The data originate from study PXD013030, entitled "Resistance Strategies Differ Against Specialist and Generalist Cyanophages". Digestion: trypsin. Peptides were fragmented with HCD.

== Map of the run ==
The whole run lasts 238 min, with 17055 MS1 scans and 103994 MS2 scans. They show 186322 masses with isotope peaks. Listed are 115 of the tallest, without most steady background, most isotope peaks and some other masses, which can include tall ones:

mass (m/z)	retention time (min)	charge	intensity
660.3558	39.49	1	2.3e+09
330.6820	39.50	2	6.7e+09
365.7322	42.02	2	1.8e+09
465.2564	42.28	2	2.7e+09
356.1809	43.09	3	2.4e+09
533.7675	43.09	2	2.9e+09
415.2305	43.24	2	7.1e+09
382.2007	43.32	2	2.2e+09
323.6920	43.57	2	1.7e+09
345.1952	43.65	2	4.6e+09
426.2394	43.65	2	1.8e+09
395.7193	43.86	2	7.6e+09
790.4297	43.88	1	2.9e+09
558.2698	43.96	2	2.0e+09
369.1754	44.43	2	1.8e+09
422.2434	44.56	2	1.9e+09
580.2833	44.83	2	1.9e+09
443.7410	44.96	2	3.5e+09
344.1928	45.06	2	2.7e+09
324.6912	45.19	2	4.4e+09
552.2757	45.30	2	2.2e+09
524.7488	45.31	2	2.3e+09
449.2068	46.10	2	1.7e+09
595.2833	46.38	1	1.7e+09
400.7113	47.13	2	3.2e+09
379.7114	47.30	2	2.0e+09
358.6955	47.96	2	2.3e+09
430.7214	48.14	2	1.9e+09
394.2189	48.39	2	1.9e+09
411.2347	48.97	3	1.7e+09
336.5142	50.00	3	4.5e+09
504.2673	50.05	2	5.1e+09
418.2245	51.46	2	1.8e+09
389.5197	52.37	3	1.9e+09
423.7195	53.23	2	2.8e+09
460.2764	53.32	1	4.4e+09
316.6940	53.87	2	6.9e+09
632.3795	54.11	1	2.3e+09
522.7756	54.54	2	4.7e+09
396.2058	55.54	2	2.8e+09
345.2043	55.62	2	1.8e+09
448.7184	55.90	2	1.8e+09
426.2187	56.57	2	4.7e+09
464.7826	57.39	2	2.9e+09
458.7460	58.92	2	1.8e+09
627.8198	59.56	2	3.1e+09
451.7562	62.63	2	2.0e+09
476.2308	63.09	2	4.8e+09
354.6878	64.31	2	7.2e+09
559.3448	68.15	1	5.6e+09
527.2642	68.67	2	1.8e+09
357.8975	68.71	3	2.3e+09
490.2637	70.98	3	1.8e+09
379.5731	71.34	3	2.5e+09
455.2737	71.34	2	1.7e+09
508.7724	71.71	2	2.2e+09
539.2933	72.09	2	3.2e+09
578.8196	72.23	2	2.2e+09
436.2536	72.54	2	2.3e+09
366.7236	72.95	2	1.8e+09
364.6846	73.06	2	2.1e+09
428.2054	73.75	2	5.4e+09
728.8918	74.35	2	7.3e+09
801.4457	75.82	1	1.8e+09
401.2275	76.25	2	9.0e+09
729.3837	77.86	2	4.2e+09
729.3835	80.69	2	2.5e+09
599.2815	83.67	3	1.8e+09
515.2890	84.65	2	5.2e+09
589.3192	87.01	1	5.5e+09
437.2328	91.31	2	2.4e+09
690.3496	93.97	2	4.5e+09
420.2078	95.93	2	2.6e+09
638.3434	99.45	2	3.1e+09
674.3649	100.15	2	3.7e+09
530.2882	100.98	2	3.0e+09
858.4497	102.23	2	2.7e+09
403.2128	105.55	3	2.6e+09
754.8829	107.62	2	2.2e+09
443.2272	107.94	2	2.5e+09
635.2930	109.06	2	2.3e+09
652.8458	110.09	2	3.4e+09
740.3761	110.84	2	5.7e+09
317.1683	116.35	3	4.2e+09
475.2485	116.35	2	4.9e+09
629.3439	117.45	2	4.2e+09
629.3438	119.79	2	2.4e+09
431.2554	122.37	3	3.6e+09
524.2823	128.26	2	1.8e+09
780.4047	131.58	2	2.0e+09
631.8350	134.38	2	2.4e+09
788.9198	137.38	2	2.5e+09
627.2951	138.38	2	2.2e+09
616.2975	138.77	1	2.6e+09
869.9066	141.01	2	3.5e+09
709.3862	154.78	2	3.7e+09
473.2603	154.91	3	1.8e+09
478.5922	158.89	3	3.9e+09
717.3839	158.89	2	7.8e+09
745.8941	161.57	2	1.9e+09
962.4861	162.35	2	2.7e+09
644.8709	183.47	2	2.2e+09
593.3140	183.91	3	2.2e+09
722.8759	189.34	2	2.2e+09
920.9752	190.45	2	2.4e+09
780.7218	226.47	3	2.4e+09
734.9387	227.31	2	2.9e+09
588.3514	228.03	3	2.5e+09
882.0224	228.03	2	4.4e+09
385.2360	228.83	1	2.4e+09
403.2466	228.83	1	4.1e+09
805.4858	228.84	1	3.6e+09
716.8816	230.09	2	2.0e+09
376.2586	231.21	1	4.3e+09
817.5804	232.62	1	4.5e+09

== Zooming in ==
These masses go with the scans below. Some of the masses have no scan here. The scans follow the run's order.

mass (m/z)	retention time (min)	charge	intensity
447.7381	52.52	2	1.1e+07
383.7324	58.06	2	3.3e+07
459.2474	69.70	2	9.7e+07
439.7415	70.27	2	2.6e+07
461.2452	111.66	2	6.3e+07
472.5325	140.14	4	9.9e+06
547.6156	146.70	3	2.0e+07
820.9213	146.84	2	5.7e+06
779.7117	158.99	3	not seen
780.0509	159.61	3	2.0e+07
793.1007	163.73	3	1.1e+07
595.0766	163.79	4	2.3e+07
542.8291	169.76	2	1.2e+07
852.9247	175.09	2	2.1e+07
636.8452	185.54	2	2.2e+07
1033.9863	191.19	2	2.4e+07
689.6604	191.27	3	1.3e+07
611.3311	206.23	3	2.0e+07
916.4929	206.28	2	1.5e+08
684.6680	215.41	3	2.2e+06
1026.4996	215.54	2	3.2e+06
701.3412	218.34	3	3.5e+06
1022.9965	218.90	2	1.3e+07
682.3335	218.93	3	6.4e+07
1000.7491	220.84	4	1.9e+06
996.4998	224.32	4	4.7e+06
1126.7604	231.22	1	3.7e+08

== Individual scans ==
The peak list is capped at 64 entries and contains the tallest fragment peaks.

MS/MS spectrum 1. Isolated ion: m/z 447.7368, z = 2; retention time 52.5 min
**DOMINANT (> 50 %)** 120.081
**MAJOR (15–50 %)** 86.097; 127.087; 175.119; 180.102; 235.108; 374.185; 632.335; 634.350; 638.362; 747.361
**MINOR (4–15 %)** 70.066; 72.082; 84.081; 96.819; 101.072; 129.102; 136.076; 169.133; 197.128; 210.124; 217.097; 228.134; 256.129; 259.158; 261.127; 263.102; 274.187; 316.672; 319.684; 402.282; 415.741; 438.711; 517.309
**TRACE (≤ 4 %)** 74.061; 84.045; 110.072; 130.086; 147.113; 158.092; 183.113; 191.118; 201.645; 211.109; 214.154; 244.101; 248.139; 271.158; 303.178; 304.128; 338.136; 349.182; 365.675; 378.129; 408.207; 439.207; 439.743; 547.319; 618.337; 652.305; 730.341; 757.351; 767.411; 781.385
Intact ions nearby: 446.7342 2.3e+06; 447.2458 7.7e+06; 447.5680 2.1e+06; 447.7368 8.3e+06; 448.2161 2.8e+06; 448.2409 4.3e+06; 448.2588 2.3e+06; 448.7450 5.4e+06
Ions assigned:
  175.119 y1 +R
  349.182 y3 +SS
  547.319 y5 +VV
  634.350 y6 +S
  781.385 y7 +M[+15.9949]
  261.127 b2 +LM[+15.9949]
  158.092 y1-17
  197.128 b2-64
  415.741 precursor-64^2+
  72.082 immonium V
  86.097 immonium L/I
Possible identities:
1. LM[+15.9949]SVVSSR (probable, 90%)

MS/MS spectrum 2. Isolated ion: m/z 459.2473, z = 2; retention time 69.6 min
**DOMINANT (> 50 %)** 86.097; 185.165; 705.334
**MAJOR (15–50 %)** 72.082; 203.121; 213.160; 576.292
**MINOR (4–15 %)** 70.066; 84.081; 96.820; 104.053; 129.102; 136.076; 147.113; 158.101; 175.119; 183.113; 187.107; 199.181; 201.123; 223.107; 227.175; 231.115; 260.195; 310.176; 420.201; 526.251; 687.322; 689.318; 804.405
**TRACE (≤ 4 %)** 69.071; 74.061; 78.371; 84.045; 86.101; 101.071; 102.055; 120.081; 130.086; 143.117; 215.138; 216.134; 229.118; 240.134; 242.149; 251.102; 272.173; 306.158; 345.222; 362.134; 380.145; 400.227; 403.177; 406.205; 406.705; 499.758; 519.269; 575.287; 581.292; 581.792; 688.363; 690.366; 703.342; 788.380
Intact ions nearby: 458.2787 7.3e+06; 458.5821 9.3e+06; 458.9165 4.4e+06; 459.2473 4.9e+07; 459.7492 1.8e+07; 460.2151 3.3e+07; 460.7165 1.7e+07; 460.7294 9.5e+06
Ions assigned:
  175.119 y1 +R
  306.158 y2 +M
  420.201 y3 +N
  519.269 y4 +V
  576.292 y5 +G
  705.334 y6 +E
  804.405 y7 +V
  213.160 b2 +IV
  403.177 y3-17
  687.322 y6-18
  185.165 a2
  201.123 internal VE-28
  229.118 internal VE
  72.082 immonium V
  84.045 immonium E-18
  86.097 immonium L/I
  102.055 immonium E
  104.053 immonium M
Possible identities:
1. IVEGVNMR (confident, 99%)

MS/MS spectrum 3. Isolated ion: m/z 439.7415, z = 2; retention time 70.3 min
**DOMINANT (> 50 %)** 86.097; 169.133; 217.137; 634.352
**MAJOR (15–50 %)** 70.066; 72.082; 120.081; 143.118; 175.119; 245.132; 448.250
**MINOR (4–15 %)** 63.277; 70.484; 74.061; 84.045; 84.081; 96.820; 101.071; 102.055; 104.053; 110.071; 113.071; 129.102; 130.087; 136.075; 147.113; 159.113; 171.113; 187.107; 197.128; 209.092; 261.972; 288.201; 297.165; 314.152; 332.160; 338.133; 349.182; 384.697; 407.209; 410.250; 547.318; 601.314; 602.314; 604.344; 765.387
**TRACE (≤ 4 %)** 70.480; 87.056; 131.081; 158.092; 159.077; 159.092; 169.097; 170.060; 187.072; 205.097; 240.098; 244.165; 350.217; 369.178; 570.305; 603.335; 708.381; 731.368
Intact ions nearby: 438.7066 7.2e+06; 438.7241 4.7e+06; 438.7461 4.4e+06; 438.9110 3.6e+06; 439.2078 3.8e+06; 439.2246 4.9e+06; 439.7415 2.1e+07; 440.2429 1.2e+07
Compared with scan 1, this peptide measures about 15.99 Da lighter. The peaks in common include that scan's y1, y3, y5 and y6. Shifted by that mass: scan 1's b2 to 245.132, y7 to 765.387.
Ions assigned:
  175.119 y1 +R
  349.182 y3 +SS
  448.250 y4 +V
  547.318 y5 +V
  634.352 y6 +S
  765.387 y7 +M
  245.132 b2 +LM
  332.160 b3 +S
  158.092 y1-17
  314.152 b3-18
  217.137 a2
  159.113 internal SV-28
  169.097 internal SV-18
  187.107 internal SV
  72.082 immonium V
  86.097 immonium L/I
  104.053 immonium M
Possible identities:
1. LMSVVSSR (confident, 99%)

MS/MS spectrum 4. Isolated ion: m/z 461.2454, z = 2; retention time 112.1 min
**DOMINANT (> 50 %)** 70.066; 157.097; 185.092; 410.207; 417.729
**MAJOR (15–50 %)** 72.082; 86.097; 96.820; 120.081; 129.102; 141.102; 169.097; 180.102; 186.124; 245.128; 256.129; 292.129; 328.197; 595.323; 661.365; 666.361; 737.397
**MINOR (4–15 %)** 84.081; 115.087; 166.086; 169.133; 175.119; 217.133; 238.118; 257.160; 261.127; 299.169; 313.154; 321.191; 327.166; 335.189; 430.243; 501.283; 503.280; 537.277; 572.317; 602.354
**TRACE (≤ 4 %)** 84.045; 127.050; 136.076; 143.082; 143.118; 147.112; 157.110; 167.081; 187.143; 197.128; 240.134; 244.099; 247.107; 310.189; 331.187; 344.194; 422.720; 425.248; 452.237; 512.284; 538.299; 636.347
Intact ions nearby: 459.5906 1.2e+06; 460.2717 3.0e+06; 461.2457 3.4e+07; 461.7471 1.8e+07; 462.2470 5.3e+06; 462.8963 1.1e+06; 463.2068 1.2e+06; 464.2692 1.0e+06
Ions assigned:
  166.086 y1 +F
  313.154 y2 +F
  410.207 y3 +P
  538.299 y4 +K
  595.323 y5 +G
  666.361 y6 +A
  737.397 y7 +A
  417.729 y8^2+ +P
  185.092 b2 +SP
  256.129 b3 +A
  327.166 b4 +A
  512.284 b6 +GK
  167.081 b2-18
  238.118 b3-18
  157.097 a2
  299.169 a4
  452.237 precursor-18^2+
  115.087 internal AA-28
  141.102 internal PA-28
  143.082 internal AA
  169.097 internal PA
  186.124 internal GK
  217.133 internal PF-28
  240.134 internal PAA
  245.128 internal PF
  257.160 internal AGK
  328.197 internal AAGK
  425.248 internal PAAGK
  430.243 internal GKPF
  70.066 immonium P
  84.081 immonium K-17
  120.081 immonium F
Possible identities:
1. SPAAGKPFF (confident, 99%)

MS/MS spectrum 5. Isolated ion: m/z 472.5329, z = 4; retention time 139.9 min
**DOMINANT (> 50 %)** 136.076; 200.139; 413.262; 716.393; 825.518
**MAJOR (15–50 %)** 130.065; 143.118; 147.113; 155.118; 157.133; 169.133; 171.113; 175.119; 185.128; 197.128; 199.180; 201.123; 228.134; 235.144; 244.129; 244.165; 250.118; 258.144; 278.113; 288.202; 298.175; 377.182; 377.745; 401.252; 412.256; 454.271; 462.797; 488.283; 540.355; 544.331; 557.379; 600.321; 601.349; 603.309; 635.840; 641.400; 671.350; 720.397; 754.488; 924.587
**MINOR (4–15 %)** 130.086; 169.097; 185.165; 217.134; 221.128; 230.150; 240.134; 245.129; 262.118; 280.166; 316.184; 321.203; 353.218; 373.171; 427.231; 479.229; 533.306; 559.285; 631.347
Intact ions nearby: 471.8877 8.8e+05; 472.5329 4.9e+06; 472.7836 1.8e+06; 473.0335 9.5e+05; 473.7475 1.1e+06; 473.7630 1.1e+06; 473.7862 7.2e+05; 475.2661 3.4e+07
Ions assigned:
  147.113 y1 +K
  244.165 y2 +P
  412.256 y4 +PA
  540.355 y5 +K
  641.400 y6 +T
  321.203 y6^2+
  754.488 y7 +L
  377.745 y7^2+
  825.518 y8 +A
  413.262 y8^2+
  924.587 y9 +V
  462.797 y9^2+
  544.331 y10^2+ +Y
  601.349 y11^2+ +N
  130.086 y1-17
  298.175 y3-17
  143.118 internal VA-28
  157.133 internal AL-28
  169.097 internal PA
  169.133 internal PV-28
  171.113 internal VA
  185.128 internal AL
  197.128 internal PV
  201.123 internal VT
  230.150 internal TK
  250.118 internal NY-28
  262.118 internal FN
  278.113 internal NY
  377.182 internal NYV
  559.285 internal PVTFN
  136.076 immonium Y
Possible identities:
1. IKPVTFNYVALTKPAPK (confident, 99%)

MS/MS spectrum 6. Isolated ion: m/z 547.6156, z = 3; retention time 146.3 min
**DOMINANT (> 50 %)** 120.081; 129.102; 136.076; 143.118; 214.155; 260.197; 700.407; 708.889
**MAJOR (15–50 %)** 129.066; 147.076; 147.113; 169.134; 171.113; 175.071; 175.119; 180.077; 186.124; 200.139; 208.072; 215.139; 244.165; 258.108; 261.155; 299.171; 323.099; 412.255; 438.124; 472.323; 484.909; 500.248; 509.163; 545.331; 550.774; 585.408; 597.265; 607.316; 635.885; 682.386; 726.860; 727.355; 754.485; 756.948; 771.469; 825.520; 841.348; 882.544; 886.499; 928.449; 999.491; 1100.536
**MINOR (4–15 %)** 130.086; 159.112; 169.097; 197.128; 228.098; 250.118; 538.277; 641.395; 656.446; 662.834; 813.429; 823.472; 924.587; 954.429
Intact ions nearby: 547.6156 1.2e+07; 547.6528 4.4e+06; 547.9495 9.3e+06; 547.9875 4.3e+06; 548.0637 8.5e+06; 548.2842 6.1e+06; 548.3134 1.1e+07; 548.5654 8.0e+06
Ions assigned:
  147.113 y1 +K
  260.197 y2 +L
  545.331 y5 +GLD
  682.386 y6 +H
  813.429 y7 +M
  928.449 y8 +D
  999.491 y9 +A
  500.248 y9^2+
  1100.536 y10 +T
  550.774 y10^2+
  607.316 y11^2+ +I
  171.113 b2 +AV
  299.171 b3 +Q
  129.102 y1-18
  130.086 y1-17
  662.834 y12-18^2+
  726.860 y13-18^2+
  727.355 y13-17^2+
  143.118 a2
Possible identities:
1. AVQEITADMHGLDLK (confident, 99%)

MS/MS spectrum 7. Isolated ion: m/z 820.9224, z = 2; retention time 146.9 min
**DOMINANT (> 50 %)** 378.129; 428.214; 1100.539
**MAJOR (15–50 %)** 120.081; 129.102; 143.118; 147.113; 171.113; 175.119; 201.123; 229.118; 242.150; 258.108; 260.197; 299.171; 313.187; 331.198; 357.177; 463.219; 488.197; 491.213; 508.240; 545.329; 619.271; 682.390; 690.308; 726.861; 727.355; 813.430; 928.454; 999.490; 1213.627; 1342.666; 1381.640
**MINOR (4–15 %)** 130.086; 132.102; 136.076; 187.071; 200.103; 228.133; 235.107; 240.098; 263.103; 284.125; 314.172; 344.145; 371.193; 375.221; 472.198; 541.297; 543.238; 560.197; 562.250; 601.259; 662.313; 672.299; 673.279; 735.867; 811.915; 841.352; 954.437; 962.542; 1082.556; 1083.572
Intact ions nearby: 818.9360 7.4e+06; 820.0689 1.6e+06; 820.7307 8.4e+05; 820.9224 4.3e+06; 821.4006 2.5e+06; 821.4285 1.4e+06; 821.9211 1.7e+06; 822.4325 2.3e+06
The same neutral mass as scan 6, at another charge. The peaks in common include that scan's y1, y2, y5, y6, y7, y8, y9 and y10.
Ions assigned:
  147.113 y1 +K
  260.197 y2 +L
  375.221 y3 +D
  545.329 y5 +GL
  682.390 y6 +H
  813.430 y7 +M
  928.454 y8 +D
  999.490 y9 +A
  1100.539 y10 +T
  1213.627 y11 +I
  1342.666 y12 +E
  735.867 y13^2+ +Q
  171.113 b2 +AV
  299.171 b3 +Q
  428.214 b4 +E
  541.297 b5 +I
  1381.640 b13
  129.102 y1-18
  130.086 y1-17
  726.861 y13-18^2+
  727.355 y13-17^2+
  143.118 a2
  811.915 precursor-18^2+
  187.071 internal AD
  201.123 internal LD-28
  228.133 internal VQ
  229.118 internal LD
  240.098 internal QE-18
  258.108 internal QE
  357.177 internal VQE
  371.193 internal QEI
Possible identities:
1. AVQEITADMHGLDLK (confident, 99%)

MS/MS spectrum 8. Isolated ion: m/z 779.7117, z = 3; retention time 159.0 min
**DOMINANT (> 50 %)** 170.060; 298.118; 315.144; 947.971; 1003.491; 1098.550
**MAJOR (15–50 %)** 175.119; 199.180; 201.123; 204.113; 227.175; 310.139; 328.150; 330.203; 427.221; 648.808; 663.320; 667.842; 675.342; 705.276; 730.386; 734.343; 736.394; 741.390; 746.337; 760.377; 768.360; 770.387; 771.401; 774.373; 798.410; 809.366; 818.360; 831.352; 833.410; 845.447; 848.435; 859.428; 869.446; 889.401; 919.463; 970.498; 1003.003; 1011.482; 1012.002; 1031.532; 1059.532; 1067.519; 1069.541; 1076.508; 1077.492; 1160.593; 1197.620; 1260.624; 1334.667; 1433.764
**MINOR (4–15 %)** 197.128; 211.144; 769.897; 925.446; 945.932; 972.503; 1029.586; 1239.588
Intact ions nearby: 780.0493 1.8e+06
Ions assigned:
  175.119 y1 +R
  741.390 y7
  798.410 y8 +G
  869.446 y9 +A
  970.498 y10 +T
  1098.550 y12 +GA
  1197.620 y13 +V
  1334.667 y14 +H
  667.842 y14^2+
  919.463 y19^2+
  947.971 y20^2+ +G
  1012.002 y21^2+ +Q
  315.144 b2 +WQ
  1239.588 b11
  648.808 b12^2+ +G
  1003.003 y21-18^2+
  1003.491 y21-17^2+
  1067.519 y22-17^2+
  298.118 b2-17
  201.123 internal IS
  211.144 internal PI
Possible identities:
1. WQQGGLDFAHVGATAGPISGPDR (probable, 90%)

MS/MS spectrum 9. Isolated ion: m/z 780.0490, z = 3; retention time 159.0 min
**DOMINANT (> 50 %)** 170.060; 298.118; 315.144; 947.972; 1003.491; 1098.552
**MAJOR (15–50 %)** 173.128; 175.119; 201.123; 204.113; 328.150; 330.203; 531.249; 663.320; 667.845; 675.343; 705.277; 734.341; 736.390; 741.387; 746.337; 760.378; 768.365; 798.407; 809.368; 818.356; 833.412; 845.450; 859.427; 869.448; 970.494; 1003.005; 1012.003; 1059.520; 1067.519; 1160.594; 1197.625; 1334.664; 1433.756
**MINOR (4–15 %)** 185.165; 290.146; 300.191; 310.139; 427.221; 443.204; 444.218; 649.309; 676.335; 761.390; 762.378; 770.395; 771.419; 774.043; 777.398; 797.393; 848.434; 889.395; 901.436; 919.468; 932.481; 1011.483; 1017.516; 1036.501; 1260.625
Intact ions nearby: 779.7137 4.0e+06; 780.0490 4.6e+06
Ions assigned:
  175.119 y1 +R
  290.146 y2 +D
  444.218 y4 +GP
  531.249 y5 +S
  741.387 y7 +PI
  798.407 y8 +G
  869.448 y9 +A
  970.494 y10 +T
  1098.552 y12 +GA
  1197.625 y13 +V
  667.845 y14^2+ +H
  919.468 y19^2+
  947.972 y20^2+ +G
  1012.003 y21^2+ +Q
  315.144 b2 +WQ
  443.204 b3 +Q
  1003.005 y21-18^2+
  1003.491 y21-17^2+
  1067.519 y22-17^2+
  298.118 b2-17
  774.043 precursor-17^3+
  173.128 internal IS-28
  201.123 internal IS
Possible identities:
1. WQQGGLDFAHVGATAGPISGPDR via the M+1 peak (probable, 90%)

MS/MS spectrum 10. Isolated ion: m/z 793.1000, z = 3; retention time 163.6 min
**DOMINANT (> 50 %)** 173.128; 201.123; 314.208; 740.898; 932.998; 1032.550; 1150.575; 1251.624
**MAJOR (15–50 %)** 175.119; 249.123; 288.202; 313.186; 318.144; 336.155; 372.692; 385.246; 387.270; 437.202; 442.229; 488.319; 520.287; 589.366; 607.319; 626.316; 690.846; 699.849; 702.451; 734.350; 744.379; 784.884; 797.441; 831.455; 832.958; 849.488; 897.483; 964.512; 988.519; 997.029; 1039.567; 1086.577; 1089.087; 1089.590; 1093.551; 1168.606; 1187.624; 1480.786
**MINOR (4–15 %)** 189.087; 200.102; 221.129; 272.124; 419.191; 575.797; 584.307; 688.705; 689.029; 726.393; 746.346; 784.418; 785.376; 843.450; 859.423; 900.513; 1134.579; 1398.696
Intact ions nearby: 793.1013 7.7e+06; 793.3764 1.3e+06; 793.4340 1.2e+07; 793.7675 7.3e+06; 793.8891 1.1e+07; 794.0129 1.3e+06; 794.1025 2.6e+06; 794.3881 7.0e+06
Ions assigned:
  175.119 y1 +R
  520.287 y4 +FTP
  607.319 y5 +S
  744.379 y6 +H
  372.692 y6^2+
  843.450 y7 +V
  1039.567 y9 +PV
  1168.606 y10 +E
  1480.786 y13 +PSK
  740.898 y13^2+
  797.441 y14^2+ +L
  832.958 y15^2+ +A
  897.483 y16^2+ +E
  932.998 y17^2+ +A
  997.029 y18^2+ +Q
  1032.550 y19^2+ +A
  688.705 y19^3+
  1089.087 y20^2+ +L
  726.393 y20^3+
  201.123 b2 +SL
  314.208 b3 +L
  385.246 b4 +A
  784.418 b8
  988.519 y18-17^2+
  173.128 a2
  200.102 internal AQ
  221.129 internal FT-28
  249.123 internal FT
  272.124 internal AEA
  313.186 internal LAQ
  442.229 internal PSKE
  1089.590 y20^2+ isotope
Possible identities:
1. SLLAQAEALPSKEPVVHSFTPR (confident, 99%)
Likely co-fragmented peptide: TSFTGEDM[+15.9949]LTTVLR/2 at m/z 793.89, with b2 189.087, y2 288.202, b3 336.155, y3 387.270, b4 437.202, y4 488.319, y5 589.366, y6 702.451, y7 849.488, y8 964.512, y9 1093.551, y10 1150.575, y11 1251.624, y12 1398.696

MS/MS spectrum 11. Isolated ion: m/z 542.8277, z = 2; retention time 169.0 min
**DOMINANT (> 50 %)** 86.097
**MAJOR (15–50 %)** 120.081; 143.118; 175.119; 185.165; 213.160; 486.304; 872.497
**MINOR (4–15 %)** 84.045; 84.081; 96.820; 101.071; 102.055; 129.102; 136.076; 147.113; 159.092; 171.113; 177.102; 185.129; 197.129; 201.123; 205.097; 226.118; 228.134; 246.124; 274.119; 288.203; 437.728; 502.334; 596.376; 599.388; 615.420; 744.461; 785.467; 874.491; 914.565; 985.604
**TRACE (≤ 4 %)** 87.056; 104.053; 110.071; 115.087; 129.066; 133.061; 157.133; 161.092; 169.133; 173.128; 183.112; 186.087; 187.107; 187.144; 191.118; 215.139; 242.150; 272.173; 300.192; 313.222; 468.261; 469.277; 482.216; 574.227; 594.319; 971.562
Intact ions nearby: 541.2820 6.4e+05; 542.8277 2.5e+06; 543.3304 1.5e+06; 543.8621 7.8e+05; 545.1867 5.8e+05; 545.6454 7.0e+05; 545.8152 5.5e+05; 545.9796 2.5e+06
Ions assigned:
  175.119 y1 +R
  486.304 y4 +PLT
  599.388 y5 +I
  785.467 y6 +W
  872.497 y7 +S
  971.562 y8 +V
  213.160 b2 +IV
  300.192 b3 +S
  469.277 y4-17
  468.261 b4-18
  185.165 a2
  187.107 internal VS
  187.144 internal LT-28
  197.129 internal LT-18
  215.139 internal LT
  246.124 internal SW-28
  274.119 internal SW
  86.097 immonium L/I
  159.092 immonium W
Possible identities:
1. IVSWIPLTR (confident, 99%)

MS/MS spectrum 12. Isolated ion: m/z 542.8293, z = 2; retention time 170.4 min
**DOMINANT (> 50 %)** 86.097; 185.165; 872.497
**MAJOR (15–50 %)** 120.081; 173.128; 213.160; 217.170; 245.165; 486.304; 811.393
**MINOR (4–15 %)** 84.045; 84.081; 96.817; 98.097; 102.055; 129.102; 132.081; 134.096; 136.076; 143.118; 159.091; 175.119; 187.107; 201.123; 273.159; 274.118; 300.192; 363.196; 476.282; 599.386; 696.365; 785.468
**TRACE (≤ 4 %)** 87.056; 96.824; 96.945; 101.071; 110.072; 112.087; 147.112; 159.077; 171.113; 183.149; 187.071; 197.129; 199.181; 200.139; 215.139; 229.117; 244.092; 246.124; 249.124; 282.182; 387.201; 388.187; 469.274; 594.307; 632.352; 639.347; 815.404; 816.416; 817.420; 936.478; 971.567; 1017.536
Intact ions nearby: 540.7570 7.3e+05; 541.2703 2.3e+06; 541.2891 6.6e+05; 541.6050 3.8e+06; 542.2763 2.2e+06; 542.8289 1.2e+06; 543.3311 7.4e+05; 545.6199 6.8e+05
Same precursor as scan 11. The peaks in common include that scan's b2, b3, y1, y4, y5, y6, y7 and y8.
Ions assigned:
  175.119 y1 +R
  486.304 y4 +PLT
  599.386 y5 +I
  785.468 y6 +W
  872.497 y7 +S
  971.567 y8 +V
  213.160 b2 +IV
  300.192 b3 +S
  469.274 y4-17
  282.182 b3-18
  185.165 a2
  187.107 internal VS
  197.129 internal LT-18
  215.139 internal LT
  246.124 internal SW-28
  274.118 internal SW
  387.201 internal SWI
  86.097 immonium L/I
  112.087 immonium R-17
  159.091 immonium W
Possible identities:
1. IVSWIPLTR (confident, 99%)

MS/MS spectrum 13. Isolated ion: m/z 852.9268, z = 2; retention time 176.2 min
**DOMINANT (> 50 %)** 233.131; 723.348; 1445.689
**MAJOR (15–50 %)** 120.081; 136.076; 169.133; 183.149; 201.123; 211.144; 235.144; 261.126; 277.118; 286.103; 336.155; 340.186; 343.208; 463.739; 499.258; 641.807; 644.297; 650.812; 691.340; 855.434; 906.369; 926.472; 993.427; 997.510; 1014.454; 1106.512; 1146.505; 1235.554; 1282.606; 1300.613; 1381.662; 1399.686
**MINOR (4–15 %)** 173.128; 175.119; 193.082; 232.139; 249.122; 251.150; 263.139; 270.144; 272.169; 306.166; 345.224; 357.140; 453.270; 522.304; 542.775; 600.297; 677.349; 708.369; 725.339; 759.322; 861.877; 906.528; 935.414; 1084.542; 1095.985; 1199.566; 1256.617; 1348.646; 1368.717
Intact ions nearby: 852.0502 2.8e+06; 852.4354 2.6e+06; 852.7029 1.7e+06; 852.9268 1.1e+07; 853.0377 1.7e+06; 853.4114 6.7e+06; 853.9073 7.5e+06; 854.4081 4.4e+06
Ions assigned:
  193.082 y2 +SS
  306.166 y3 +L
  251.150 b2 +HL
  522.304 b5 +SLA
  708.369 b7 +EG
  855.434 b8 +F
  926.472 b9 +A
  463.739 b9^2+
  997.510 b10 +A
  499.258 b10^2+
  1084.542 b11 +S
  542.775 b11^2+
  1199.566 b12 +D
  1300.613 b13 +T
  650.812 b13^2+
  1399.686 b14 +V
  1282.606 b13-18
  641.807 b13-18^2+
  691.340 b14-18^2+
  120.081 immonium F
Possible identities:
1. HLSLAEGFAASDTVLSS (confident, 99%)

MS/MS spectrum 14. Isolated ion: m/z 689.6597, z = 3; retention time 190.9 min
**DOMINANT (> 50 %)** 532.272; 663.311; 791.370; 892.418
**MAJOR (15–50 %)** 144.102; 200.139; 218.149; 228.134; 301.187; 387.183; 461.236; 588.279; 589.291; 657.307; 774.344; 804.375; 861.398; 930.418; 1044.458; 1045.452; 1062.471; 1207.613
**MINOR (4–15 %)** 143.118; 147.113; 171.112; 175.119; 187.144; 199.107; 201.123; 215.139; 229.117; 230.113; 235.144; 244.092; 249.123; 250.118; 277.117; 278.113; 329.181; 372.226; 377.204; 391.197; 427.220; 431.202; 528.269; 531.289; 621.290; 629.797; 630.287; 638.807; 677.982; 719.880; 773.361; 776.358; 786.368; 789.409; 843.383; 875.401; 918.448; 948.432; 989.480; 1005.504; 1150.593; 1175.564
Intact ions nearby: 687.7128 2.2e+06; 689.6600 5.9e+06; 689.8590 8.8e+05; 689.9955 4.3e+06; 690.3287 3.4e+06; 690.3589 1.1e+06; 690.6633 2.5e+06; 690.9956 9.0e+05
Ions assigned:
  147.113 y1 +K
  218.149 y2 +A
  461.236 y4 +NE
  532.272 y5 +A
  663.311 y6 +M
  791.370 y7 +Q
  892.418 y8 +T
  1005.504 y9 +L
  199.107 b2 +TP
  528.269 b5 +TLD
  657.307 b6 +E
  804.375 b7 +F
  861.398 b8 +G
  948.432 b9 +S
  1062.471 b10 +N
  1175.564 b11 +L
  200.139 y2-18
  201.123 y2-17
  329.181 y3-18
  773.361 y7-18
  774.344 y7-17
  387.183 y7-18^2+
  786.368 b7-18
  843.383 b8-18
  930.418 b9-18
  1044.458 b10-18
  1045.452 b10-17
  171.112 a2
  187.144 internal TL-28
  215.139 internal TL
  228.134 internal NL
  229.117 internal LD
  230.113 internal TQ
  244.092 internal NE
  249.123 internal EF-28
  277.117 internal EF
  427.220 internal PTLD
Possible identities:
1. TPTLDEFGSNLTQMANEAK (likely, 80%)
2. PTTLDEFGSNLTQMANEAK (unlikely, 15%)

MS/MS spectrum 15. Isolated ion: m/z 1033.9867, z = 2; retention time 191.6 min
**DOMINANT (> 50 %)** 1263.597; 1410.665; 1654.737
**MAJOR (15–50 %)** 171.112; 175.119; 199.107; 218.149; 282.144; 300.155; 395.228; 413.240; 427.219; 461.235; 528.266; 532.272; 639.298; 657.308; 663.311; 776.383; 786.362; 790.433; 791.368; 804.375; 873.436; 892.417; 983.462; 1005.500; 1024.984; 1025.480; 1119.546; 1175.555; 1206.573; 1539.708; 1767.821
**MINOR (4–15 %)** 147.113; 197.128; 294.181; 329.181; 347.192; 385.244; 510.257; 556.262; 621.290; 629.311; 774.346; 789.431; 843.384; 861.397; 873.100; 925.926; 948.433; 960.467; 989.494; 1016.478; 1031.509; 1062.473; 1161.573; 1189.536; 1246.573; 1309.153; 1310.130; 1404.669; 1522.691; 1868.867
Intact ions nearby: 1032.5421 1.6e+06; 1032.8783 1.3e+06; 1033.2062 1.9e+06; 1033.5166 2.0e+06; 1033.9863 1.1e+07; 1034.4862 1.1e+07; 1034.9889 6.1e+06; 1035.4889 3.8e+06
Ions assigned:
  147.113 y1 +K
  218.149 y2 +A
  347.192 y3 +E
  461.235 y4 +N
  532.272 y5 +A
  663.311 y6 +M
  791.368 y7 +Q
  892.417 y8 +T
  1005.500 y9 +L
  1119.546 y10 +N
  1206.573 y11 +S
  1263.597 y12 +G
  1410.665 y13 +F
  1539.708 y14 +E
  1654.737 y15 +D
  1767.821 y16 +L
  1868.867 y17 +T
  983.462 y18^2+ +P
  199.107 b2 +TP
  300.155 b3 +T
  413.240 b4 +L
  528.266 b5 +D
  657.308 b6 +E
  804.375 b7 +F
  861.397 b8 +G
  948.433 b9 +S
  1062.473 b10 +N
  1175.555 b11 +L
  1404.669 b13 +TQ
  329.181 y3-18
  774.346 y7-17
  1246.573 y12-17
  1522.691 y14-17
  925.926 y17-18^2+
  282.144 b3-18
  395.228 b4-18
  510.257 b5-18
  639.298 b6-18
  786.362 b7-18
  843.384 b8-18
  171.112 a2
  385.244 a4
  629.311 a6
  776.383 a7
  1024.984 precursor-18^2+
  1025.480 precursor-17^2+
  427.219 internal PTLD
  556.262 internal PTLDE
Possible identities:
1. TPTLDEFGSNLTQMANEAK (confident, 99%)

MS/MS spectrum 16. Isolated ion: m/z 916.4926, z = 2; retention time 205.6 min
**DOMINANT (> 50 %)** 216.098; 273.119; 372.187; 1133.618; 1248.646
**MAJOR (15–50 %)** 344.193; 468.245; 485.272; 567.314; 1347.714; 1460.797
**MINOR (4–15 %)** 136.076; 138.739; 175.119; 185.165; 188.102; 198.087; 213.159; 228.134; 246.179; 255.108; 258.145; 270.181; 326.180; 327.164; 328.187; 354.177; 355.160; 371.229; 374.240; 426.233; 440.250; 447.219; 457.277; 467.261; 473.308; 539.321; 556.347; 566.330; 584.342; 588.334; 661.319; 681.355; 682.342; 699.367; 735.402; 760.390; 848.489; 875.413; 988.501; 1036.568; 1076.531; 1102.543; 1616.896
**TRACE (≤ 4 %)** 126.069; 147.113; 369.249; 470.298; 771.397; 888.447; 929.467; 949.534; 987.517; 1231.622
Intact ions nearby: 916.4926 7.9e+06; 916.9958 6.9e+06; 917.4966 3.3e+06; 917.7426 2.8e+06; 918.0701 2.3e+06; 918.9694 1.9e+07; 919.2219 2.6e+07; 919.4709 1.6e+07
Ions assigned:
  147.113 y1 +K
  246.179 y2 +V
  374.240 y3 +Q
  473.308 y4 +V
  588.334 y5 +D
  735.402 y6 +F
  848.489 y7 +L
  949.534 y8 +T
  1036.568 y9 +S
  1133.618 y10 +P
  567.314 y10^2+
  1248.646 y11 +D
  1347.714 y12 +V
  1460.797 y13 +L
  1616.896 y15 +GV
  216.098 b2 +NT
  273.119 b3 +G
  372.187 b4 +V
  485.272 b5 +L
  584.342 b6 +V
  699.367 b7 +D
  1231.622 y11-17
  198.087 b2-18
  255.108 b3-18
  354.177 b4-18
  355.160 b4-17
  467.261 b5-18
  468.245 b5-17
  566.330 b6-18
  681.355 b7-18
  682.342 b7-17
  188.102 a2
  344.193 a4
  457.277 a5
  556.347 a6
  185.165 internal VL-28
  213.159 internal VL
  228.134 internal VQ
  258.145 internal TGV
  270.181 internal GVL
  328.187 internal LVD
  369.249 internal GVLV
  371.229 internal TGVL
  661.319 internal PSTLFD
Possible identities:
1. NTGVLVDPSTLFDVQVK (confident, 99%)

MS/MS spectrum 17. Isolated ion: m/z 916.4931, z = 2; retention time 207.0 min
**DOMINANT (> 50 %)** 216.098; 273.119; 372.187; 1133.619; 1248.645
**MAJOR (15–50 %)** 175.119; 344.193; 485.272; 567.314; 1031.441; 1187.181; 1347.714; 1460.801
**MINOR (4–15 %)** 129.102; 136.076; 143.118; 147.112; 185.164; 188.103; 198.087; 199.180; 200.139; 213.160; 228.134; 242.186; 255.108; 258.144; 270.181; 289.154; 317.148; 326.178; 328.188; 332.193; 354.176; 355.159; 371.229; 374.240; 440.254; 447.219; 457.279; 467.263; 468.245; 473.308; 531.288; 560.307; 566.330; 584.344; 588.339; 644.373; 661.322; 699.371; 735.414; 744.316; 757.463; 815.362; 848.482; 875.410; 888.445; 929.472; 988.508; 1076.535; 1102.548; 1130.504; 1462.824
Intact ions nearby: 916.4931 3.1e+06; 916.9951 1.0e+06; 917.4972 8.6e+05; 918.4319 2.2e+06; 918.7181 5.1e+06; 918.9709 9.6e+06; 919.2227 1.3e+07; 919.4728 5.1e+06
Same precursor as scan 16. Recurring here: scan 16's y4, y5, y7, y10, y10^2+, y11, y12 and y13.
Ions assigned:
  147.112 y1 +K
  374.240 y3 +QV
  473.308 y4 +V
  588.339 y5 +D
  848.482 y7 +LF
  1133.619 y10 +PST
  567.314 y10^2+
  1248.645 y11 +D
  1347.714 y12 +V
  1460.801 y13 +L
  216.098 b2 +NT
  273.119 b3 +G
  372.187 b4 +V
  485.272 b5 +L
  584.344 b6 +V
  699.371 b7 +D
  129.102 y1-18
  198.087 b2-18
  255.108 b3-18
  354.176 b4-18
  355.159 b4-17
  467.263 b5-18
  468.245 b5-17
  566.330 b6-18
  188.103 a2
  344.193 a4
  457.279 a5
  185.164 internal VL-28
  200.139 internal VQ-28
  213.160 internal VL
  228.134 internal VQ
  258.144 internal TGV
  270.181 internal GVL
  328.188 internal LVD
  371.229 internal TGVL
  661.322 internal PSTLFD
Possible identities:
1. NTGVLVDPSTLFDVQVK (confident, 99%)

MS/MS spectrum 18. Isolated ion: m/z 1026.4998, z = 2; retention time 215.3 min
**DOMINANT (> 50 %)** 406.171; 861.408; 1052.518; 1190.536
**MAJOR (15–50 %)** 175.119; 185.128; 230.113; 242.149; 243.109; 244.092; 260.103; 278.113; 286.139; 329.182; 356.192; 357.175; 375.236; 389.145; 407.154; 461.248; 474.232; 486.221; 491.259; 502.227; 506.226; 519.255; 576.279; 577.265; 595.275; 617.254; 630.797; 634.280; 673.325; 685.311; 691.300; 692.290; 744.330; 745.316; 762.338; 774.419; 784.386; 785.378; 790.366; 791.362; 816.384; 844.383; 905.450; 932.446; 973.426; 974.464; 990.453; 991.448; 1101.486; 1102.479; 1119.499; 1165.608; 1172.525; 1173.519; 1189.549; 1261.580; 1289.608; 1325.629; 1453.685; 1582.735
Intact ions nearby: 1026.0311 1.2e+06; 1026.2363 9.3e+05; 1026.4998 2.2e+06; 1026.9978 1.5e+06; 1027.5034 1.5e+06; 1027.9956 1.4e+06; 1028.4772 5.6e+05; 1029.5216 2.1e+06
Ions assigned:
  175.119 y1 +R
  375.236 y3 +SL
  774.419 y7
  905.450 y8 +M
  1052.518 y9 +F
  1165.608 y10 +L
  1325.629 y11 +C[+57.0215]
  1453.685 y12 +Q
  1582.735 y13 +E
  357.175 b4
  1261.580 b11-17
  329.182 a4
Possible identities:
1. IDAGLEQC[+57.0215]LFMGNLDSLR (confident, 98%)

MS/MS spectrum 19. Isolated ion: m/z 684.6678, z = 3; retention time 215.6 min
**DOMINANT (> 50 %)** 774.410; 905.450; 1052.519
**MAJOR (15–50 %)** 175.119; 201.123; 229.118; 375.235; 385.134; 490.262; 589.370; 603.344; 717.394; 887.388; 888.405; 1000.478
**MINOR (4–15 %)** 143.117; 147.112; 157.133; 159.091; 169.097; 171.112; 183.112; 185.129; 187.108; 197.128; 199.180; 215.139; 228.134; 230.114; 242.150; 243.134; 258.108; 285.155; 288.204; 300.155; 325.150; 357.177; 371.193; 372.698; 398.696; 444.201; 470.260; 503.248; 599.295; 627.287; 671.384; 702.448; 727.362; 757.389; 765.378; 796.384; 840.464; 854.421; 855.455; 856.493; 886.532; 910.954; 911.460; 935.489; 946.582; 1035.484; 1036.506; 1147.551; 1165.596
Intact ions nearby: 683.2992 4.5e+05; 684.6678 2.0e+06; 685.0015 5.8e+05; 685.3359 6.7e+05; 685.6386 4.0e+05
The same neutral mass as scan 18, at another charge and at about the same time. Recurring here: scan 18's b4, y1, y3, y7, y8, y9 and y10.
Ions assigned:
  175.119 y1 +R
  288.204 y2 +L
  375.235 y3 +S
  490.262 y4 +D
  603.344 y5 +L
  717.394 y6 +N
  774.410 y7 +G
  905.450 y8 +M
  1052.519 y9 +F
  1165.596 y10 +L
  229.118 b2 +ID
  300.155 b3 +A
  357.177 b4 +G
  470.260 b5 +L
  727.362 b7 +EQ
  887.388 b8 +C[+57.0215]
  1000.478 b9 +L
  1147.551 b10 +F
  757.389 y7-17
  1035.484 y9-17
  201.123 a2
  143.117 internal GL-28
  171.112 internal GL
  215.139 internal LE-28
  228.134 internal NL
  230.114 internal EQ-28
  242.150 internal AGL
  243.134 internal LE
  258.108 internal EQ
  285.155 internal GNL
  371.193 internal LEQ
Possible identities:
1. IDAGLEQC[+57.0215]LFMGNLDSLR (confident, 99%)

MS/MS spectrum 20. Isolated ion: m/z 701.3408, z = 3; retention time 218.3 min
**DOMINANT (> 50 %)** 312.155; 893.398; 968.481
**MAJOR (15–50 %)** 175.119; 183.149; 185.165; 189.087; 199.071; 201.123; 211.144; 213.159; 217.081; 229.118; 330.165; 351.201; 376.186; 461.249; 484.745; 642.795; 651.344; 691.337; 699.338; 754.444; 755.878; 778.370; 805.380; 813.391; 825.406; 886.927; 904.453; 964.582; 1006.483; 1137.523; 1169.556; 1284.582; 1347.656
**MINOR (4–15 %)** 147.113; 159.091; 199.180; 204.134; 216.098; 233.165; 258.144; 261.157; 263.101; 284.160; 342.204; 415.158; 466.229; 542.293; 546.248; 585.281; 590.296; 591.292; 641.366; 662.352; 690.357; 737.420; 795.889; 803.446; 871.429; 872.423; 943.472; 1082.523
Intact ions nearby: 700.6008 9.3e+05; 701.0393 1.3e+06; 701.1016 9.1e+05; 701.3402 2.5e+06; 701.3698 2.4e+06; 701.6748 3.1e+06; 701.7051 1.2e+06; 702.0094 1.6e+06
Ions assigned:
  147.113 y1 +K
  204.134 y2 +G
  351.201 y3 +F
  466.229 y4 +D
  651.344 y5 +K[+57.0215]
  871.429 y7 +GY
  968.481 y8 +P
  484.745 y8^2+
  1082.523 y9 +N
  1169.556 y10 +S
  585.281 y10^2+
  1284.582 y11 +D
  642.795 y11^2+
  699.338 y12^2+ +L
  755.878 y13^2+ +L
  813.391 y14^2+ +D
  886.927 y15^2+ +F
  943.472 y16^2+ +L
  217.081 b2 +DT
  330.165 b3 +L
  199.071 b2-18
  312.155 b3-18
  189.087 a2
  201.123 internal DL-28
  229.118 internal DL
  233.165 internal LF-28
  261.157 internal LF
  263.101 internal FD
  342.204 internal DLL
  376.186 internal LFD
Possible identities:
1. DTLFDLLDSNPGYK[+57.0215]DFGK (probable, 90%)

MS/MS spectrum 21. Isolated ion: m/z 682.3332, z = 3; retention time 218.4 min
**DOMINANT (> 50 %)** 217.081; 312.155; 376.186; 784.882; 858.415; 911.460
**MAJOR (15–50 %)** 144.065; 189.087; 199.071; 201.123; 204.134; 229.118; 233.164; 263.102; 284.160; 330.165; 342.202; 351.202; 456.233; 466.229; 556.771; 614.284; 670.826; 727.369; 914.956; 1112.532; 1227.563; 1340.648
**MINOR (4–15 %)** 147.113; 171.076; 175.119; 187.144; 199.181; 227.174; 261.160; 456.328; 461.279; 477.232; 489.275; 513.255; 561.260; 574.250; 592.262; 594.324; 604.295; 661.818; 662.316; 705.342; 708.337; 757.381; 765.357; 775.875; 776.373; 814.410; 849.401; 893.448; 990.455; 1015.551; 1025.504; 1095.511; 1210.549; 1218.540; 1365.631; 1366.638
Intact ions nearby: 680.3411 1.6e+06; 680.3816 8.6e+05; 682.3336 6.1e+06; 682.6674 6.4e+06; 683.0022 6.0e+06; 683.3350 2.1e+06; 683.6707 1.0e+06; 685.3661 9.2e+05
Compared with scan 20, this peptide measures about 57.02 Da lighter. Recurring here: scan 20's b2, b3, y1, y2, y3 and y4. Moved by the same mass, divided by the ion's charge: that scan's y5 to 594.324, y7 to 814.410, y8 to 911.460, y8^2+ to 456.233, y9 to 1025.504.
Ions assigned:
  147.113 y1 +K
  204.134 y2 +G
  351.202 y3 +F
  466.229 y4 +D
  594.324 y5 +K
  757.381 y6 +Y
  814.410 y7 +G
  911.460 y8 +P
  456.233 y8^2+
  1025.504 y9 +N
  513.255 y9^2+
  1112.532 y10 +S
  556.771 y10^2+
  1227.563 y11 +D
  614.284 y11^2+
  1340.648 y12 +L
  670.826 y12^2+
  727.369 y13^2+ +L
  784.882 y14^2+ +D
  858.415 y15^2+ +F
  914.956 y16^2+ +L
  217.081 b2 +DT
  330.165 b3 +L
  477.232 b4 +F
  592.262 b5 +D
  705.342 b6 +L
  893.448 y8-18
  1095.511 y10-17
  661.818 y12-18^2+
  662.316 y12-17^2+
  775.875 y14-18^2+
  776.373 y14-17^2+
  199.071 b2-18
  312.155 b3-18
  574.250 b5-18
  189.087 a2
  199.181 internal LL-28
  201.123 internal DL-28
  227.174 internal LL
  229.118 internal DL
  233.164 internal LF-28
  261.160 internal LF
  263.102 internal FD
  342.202 internal DLL
  376.186 internal LFD
  708.337 internal PGYKDF
Possible identities:
1. DTLFDLLDSNPGYKDFGK (confident, 99%)

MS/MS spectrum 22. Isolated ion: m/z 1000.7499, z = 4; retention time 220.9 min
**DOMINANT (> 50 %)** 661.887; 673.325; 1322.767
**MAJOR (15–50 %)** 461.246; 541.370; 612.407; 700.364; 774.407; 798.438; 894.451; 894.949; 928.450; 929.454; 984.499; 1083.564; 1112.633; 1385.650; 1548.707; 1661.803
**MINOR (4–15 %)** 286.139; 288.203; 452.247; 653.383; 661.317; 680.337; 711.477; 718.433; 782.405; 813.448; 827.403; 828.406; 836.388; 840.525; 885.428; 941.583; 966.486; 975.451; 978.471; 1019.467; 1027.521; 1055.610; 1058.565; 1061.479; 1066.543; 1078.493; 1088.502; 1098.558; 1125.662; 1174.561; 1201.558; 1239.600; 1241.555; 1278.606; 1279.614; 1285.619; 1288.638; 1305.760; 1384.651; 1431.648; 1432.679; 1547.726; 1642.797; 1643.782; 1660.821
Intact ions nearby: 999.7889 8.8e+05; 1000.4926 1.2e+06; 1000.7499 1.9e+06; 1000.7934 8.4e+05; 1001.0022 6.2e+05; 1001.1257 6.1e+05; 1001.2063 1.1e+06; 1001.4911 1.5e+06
Ions assigned:
  461.246 y4
  661.317 y6 +AE
  774.407 y7 +L
  1058.565 y10 +GQV
  1288.638 y12 +TE
  1278.606 b11
  984.499 y9-17
  1098.558 y21-17^2+
  1279.614 b11 isotope
Possible identities:
1. MW[+15.9949]VLAGDVYNLPPNAQPVVQGDTEVTEGQVLAEASQR via the M+2 peak (unlikely, 35%)
2. M[+15.9949]WVLAGDVYNLPPNAQPVVQGDTEVTEGQVLAEASQR via the M+2 peak (unlikely, 20%)

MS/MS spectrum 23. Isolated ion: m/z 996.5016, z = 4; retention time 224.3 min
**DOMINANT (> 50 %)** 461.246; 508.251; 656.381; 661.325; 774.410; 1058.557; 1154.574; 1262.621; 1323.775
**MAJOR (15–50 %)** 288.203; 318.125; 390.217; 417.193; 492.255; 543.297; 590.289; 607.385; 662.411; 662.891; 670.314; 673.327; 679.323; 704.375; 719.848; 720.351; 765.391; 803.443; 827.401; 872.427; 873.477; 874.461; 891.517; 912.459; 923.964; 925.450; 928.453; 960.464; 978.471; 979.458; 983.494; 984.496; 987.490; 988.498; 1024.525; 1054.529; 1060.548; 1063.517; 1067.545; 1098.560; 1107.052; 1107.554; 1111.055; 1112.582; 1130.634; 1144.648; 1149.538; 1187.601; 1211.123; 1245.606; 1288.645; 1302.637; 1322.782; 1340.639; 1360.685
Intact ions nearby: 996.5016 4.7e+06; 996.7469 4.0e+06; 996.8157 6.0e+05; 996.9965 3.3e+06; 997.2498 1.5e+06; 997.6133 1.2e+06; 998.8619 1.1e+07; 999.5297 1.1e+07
Ions assigned:
  461.246 y4
  590.289 y5 +E
  661.325 y6 +A
  774.410 y7 +L
  873.477 y8 +V
  1058.557 y10 +GQ
  1187.601 y11 +E
  1288.645 y12 +T
  1107.052 y21^2+
  1360.685 y26^2+
  318.125 b2 +MW
  417.193 b3 +V
  872.427 b8
  1149.538 b10 +YN
  1262.621 b11 +L
  1245.606 b11-17
  508.251 internal PPNAQ
  1107.554 y21^2+ isotope
Possible identities:
1. MWVLAGDVYNLPPNAQPVVQGDTEVTEGQVLAEASQR via the M+1 peak (probable, 85%)

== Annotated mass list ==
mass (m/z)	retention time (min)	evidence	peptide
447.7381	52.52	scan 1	LM[+15.9949]SVVSSR
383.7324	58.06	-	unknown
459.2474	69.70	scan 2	IVEGVNMR
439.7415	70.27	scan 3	LMSVVSSR
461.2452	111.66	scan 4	SPAAGKPFF
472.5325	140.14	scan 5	IKPVTFNYVALTKPAPK
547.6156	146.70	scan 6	AVQEITADMHGLDLK
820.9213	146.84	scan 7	AVQEITADMHGLDLK
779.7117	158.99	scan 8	WQQGGLDFAHVGATAGPISGPDR
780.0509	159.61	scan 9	WQQGGLDFAHVGATAGPISGPDR via the M+1 peak
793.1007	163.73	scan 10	SLLAQAEALPSKEPVVHSFTPR
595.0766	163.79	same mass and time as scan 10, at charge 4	SLLAQAEALPSKEPVVHSFTPR
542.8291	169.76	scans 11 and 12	IVSWIPLTR
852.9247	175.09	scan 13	HLSLAEGFAASDTVLSS
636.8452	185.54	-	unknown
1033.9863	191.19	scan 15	TPTLDEFGSNLTQMANEAK
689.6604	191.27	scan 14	TPTLDEFGSNLTQMANEAK (uncertain)
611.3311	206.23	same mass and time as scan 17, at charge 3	NTGVLVDPSTLFDVQVK
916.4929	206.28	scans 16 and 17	NTGVLVDPSTLFDVQVK
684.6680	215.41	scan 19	IDAGLEQC[+57.0215]LFMGNLDSLR
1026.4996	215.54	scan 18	IDAGLEQC[+57.0215]LFMGNLDSLR
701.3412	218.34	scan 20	DTLFDLLDSNPGYK[+57.0215]DFGK
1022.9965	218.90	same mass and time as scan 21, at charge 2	DTLFDLLDSNPGYKDFGK
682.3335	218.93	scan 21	DTLFDLLDSNPGYKDFGK
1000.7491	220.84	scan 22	MW[+15.9949]VLAGDVYNLPPNAQPVVQGDTEVTEGQVLAEASQR via the M+2 peak (only a guess)
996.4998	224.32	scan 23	MWVLAGDVYNLPPNAQPVVQGDTEVTEGQVLAEASQR via the M+1 peak
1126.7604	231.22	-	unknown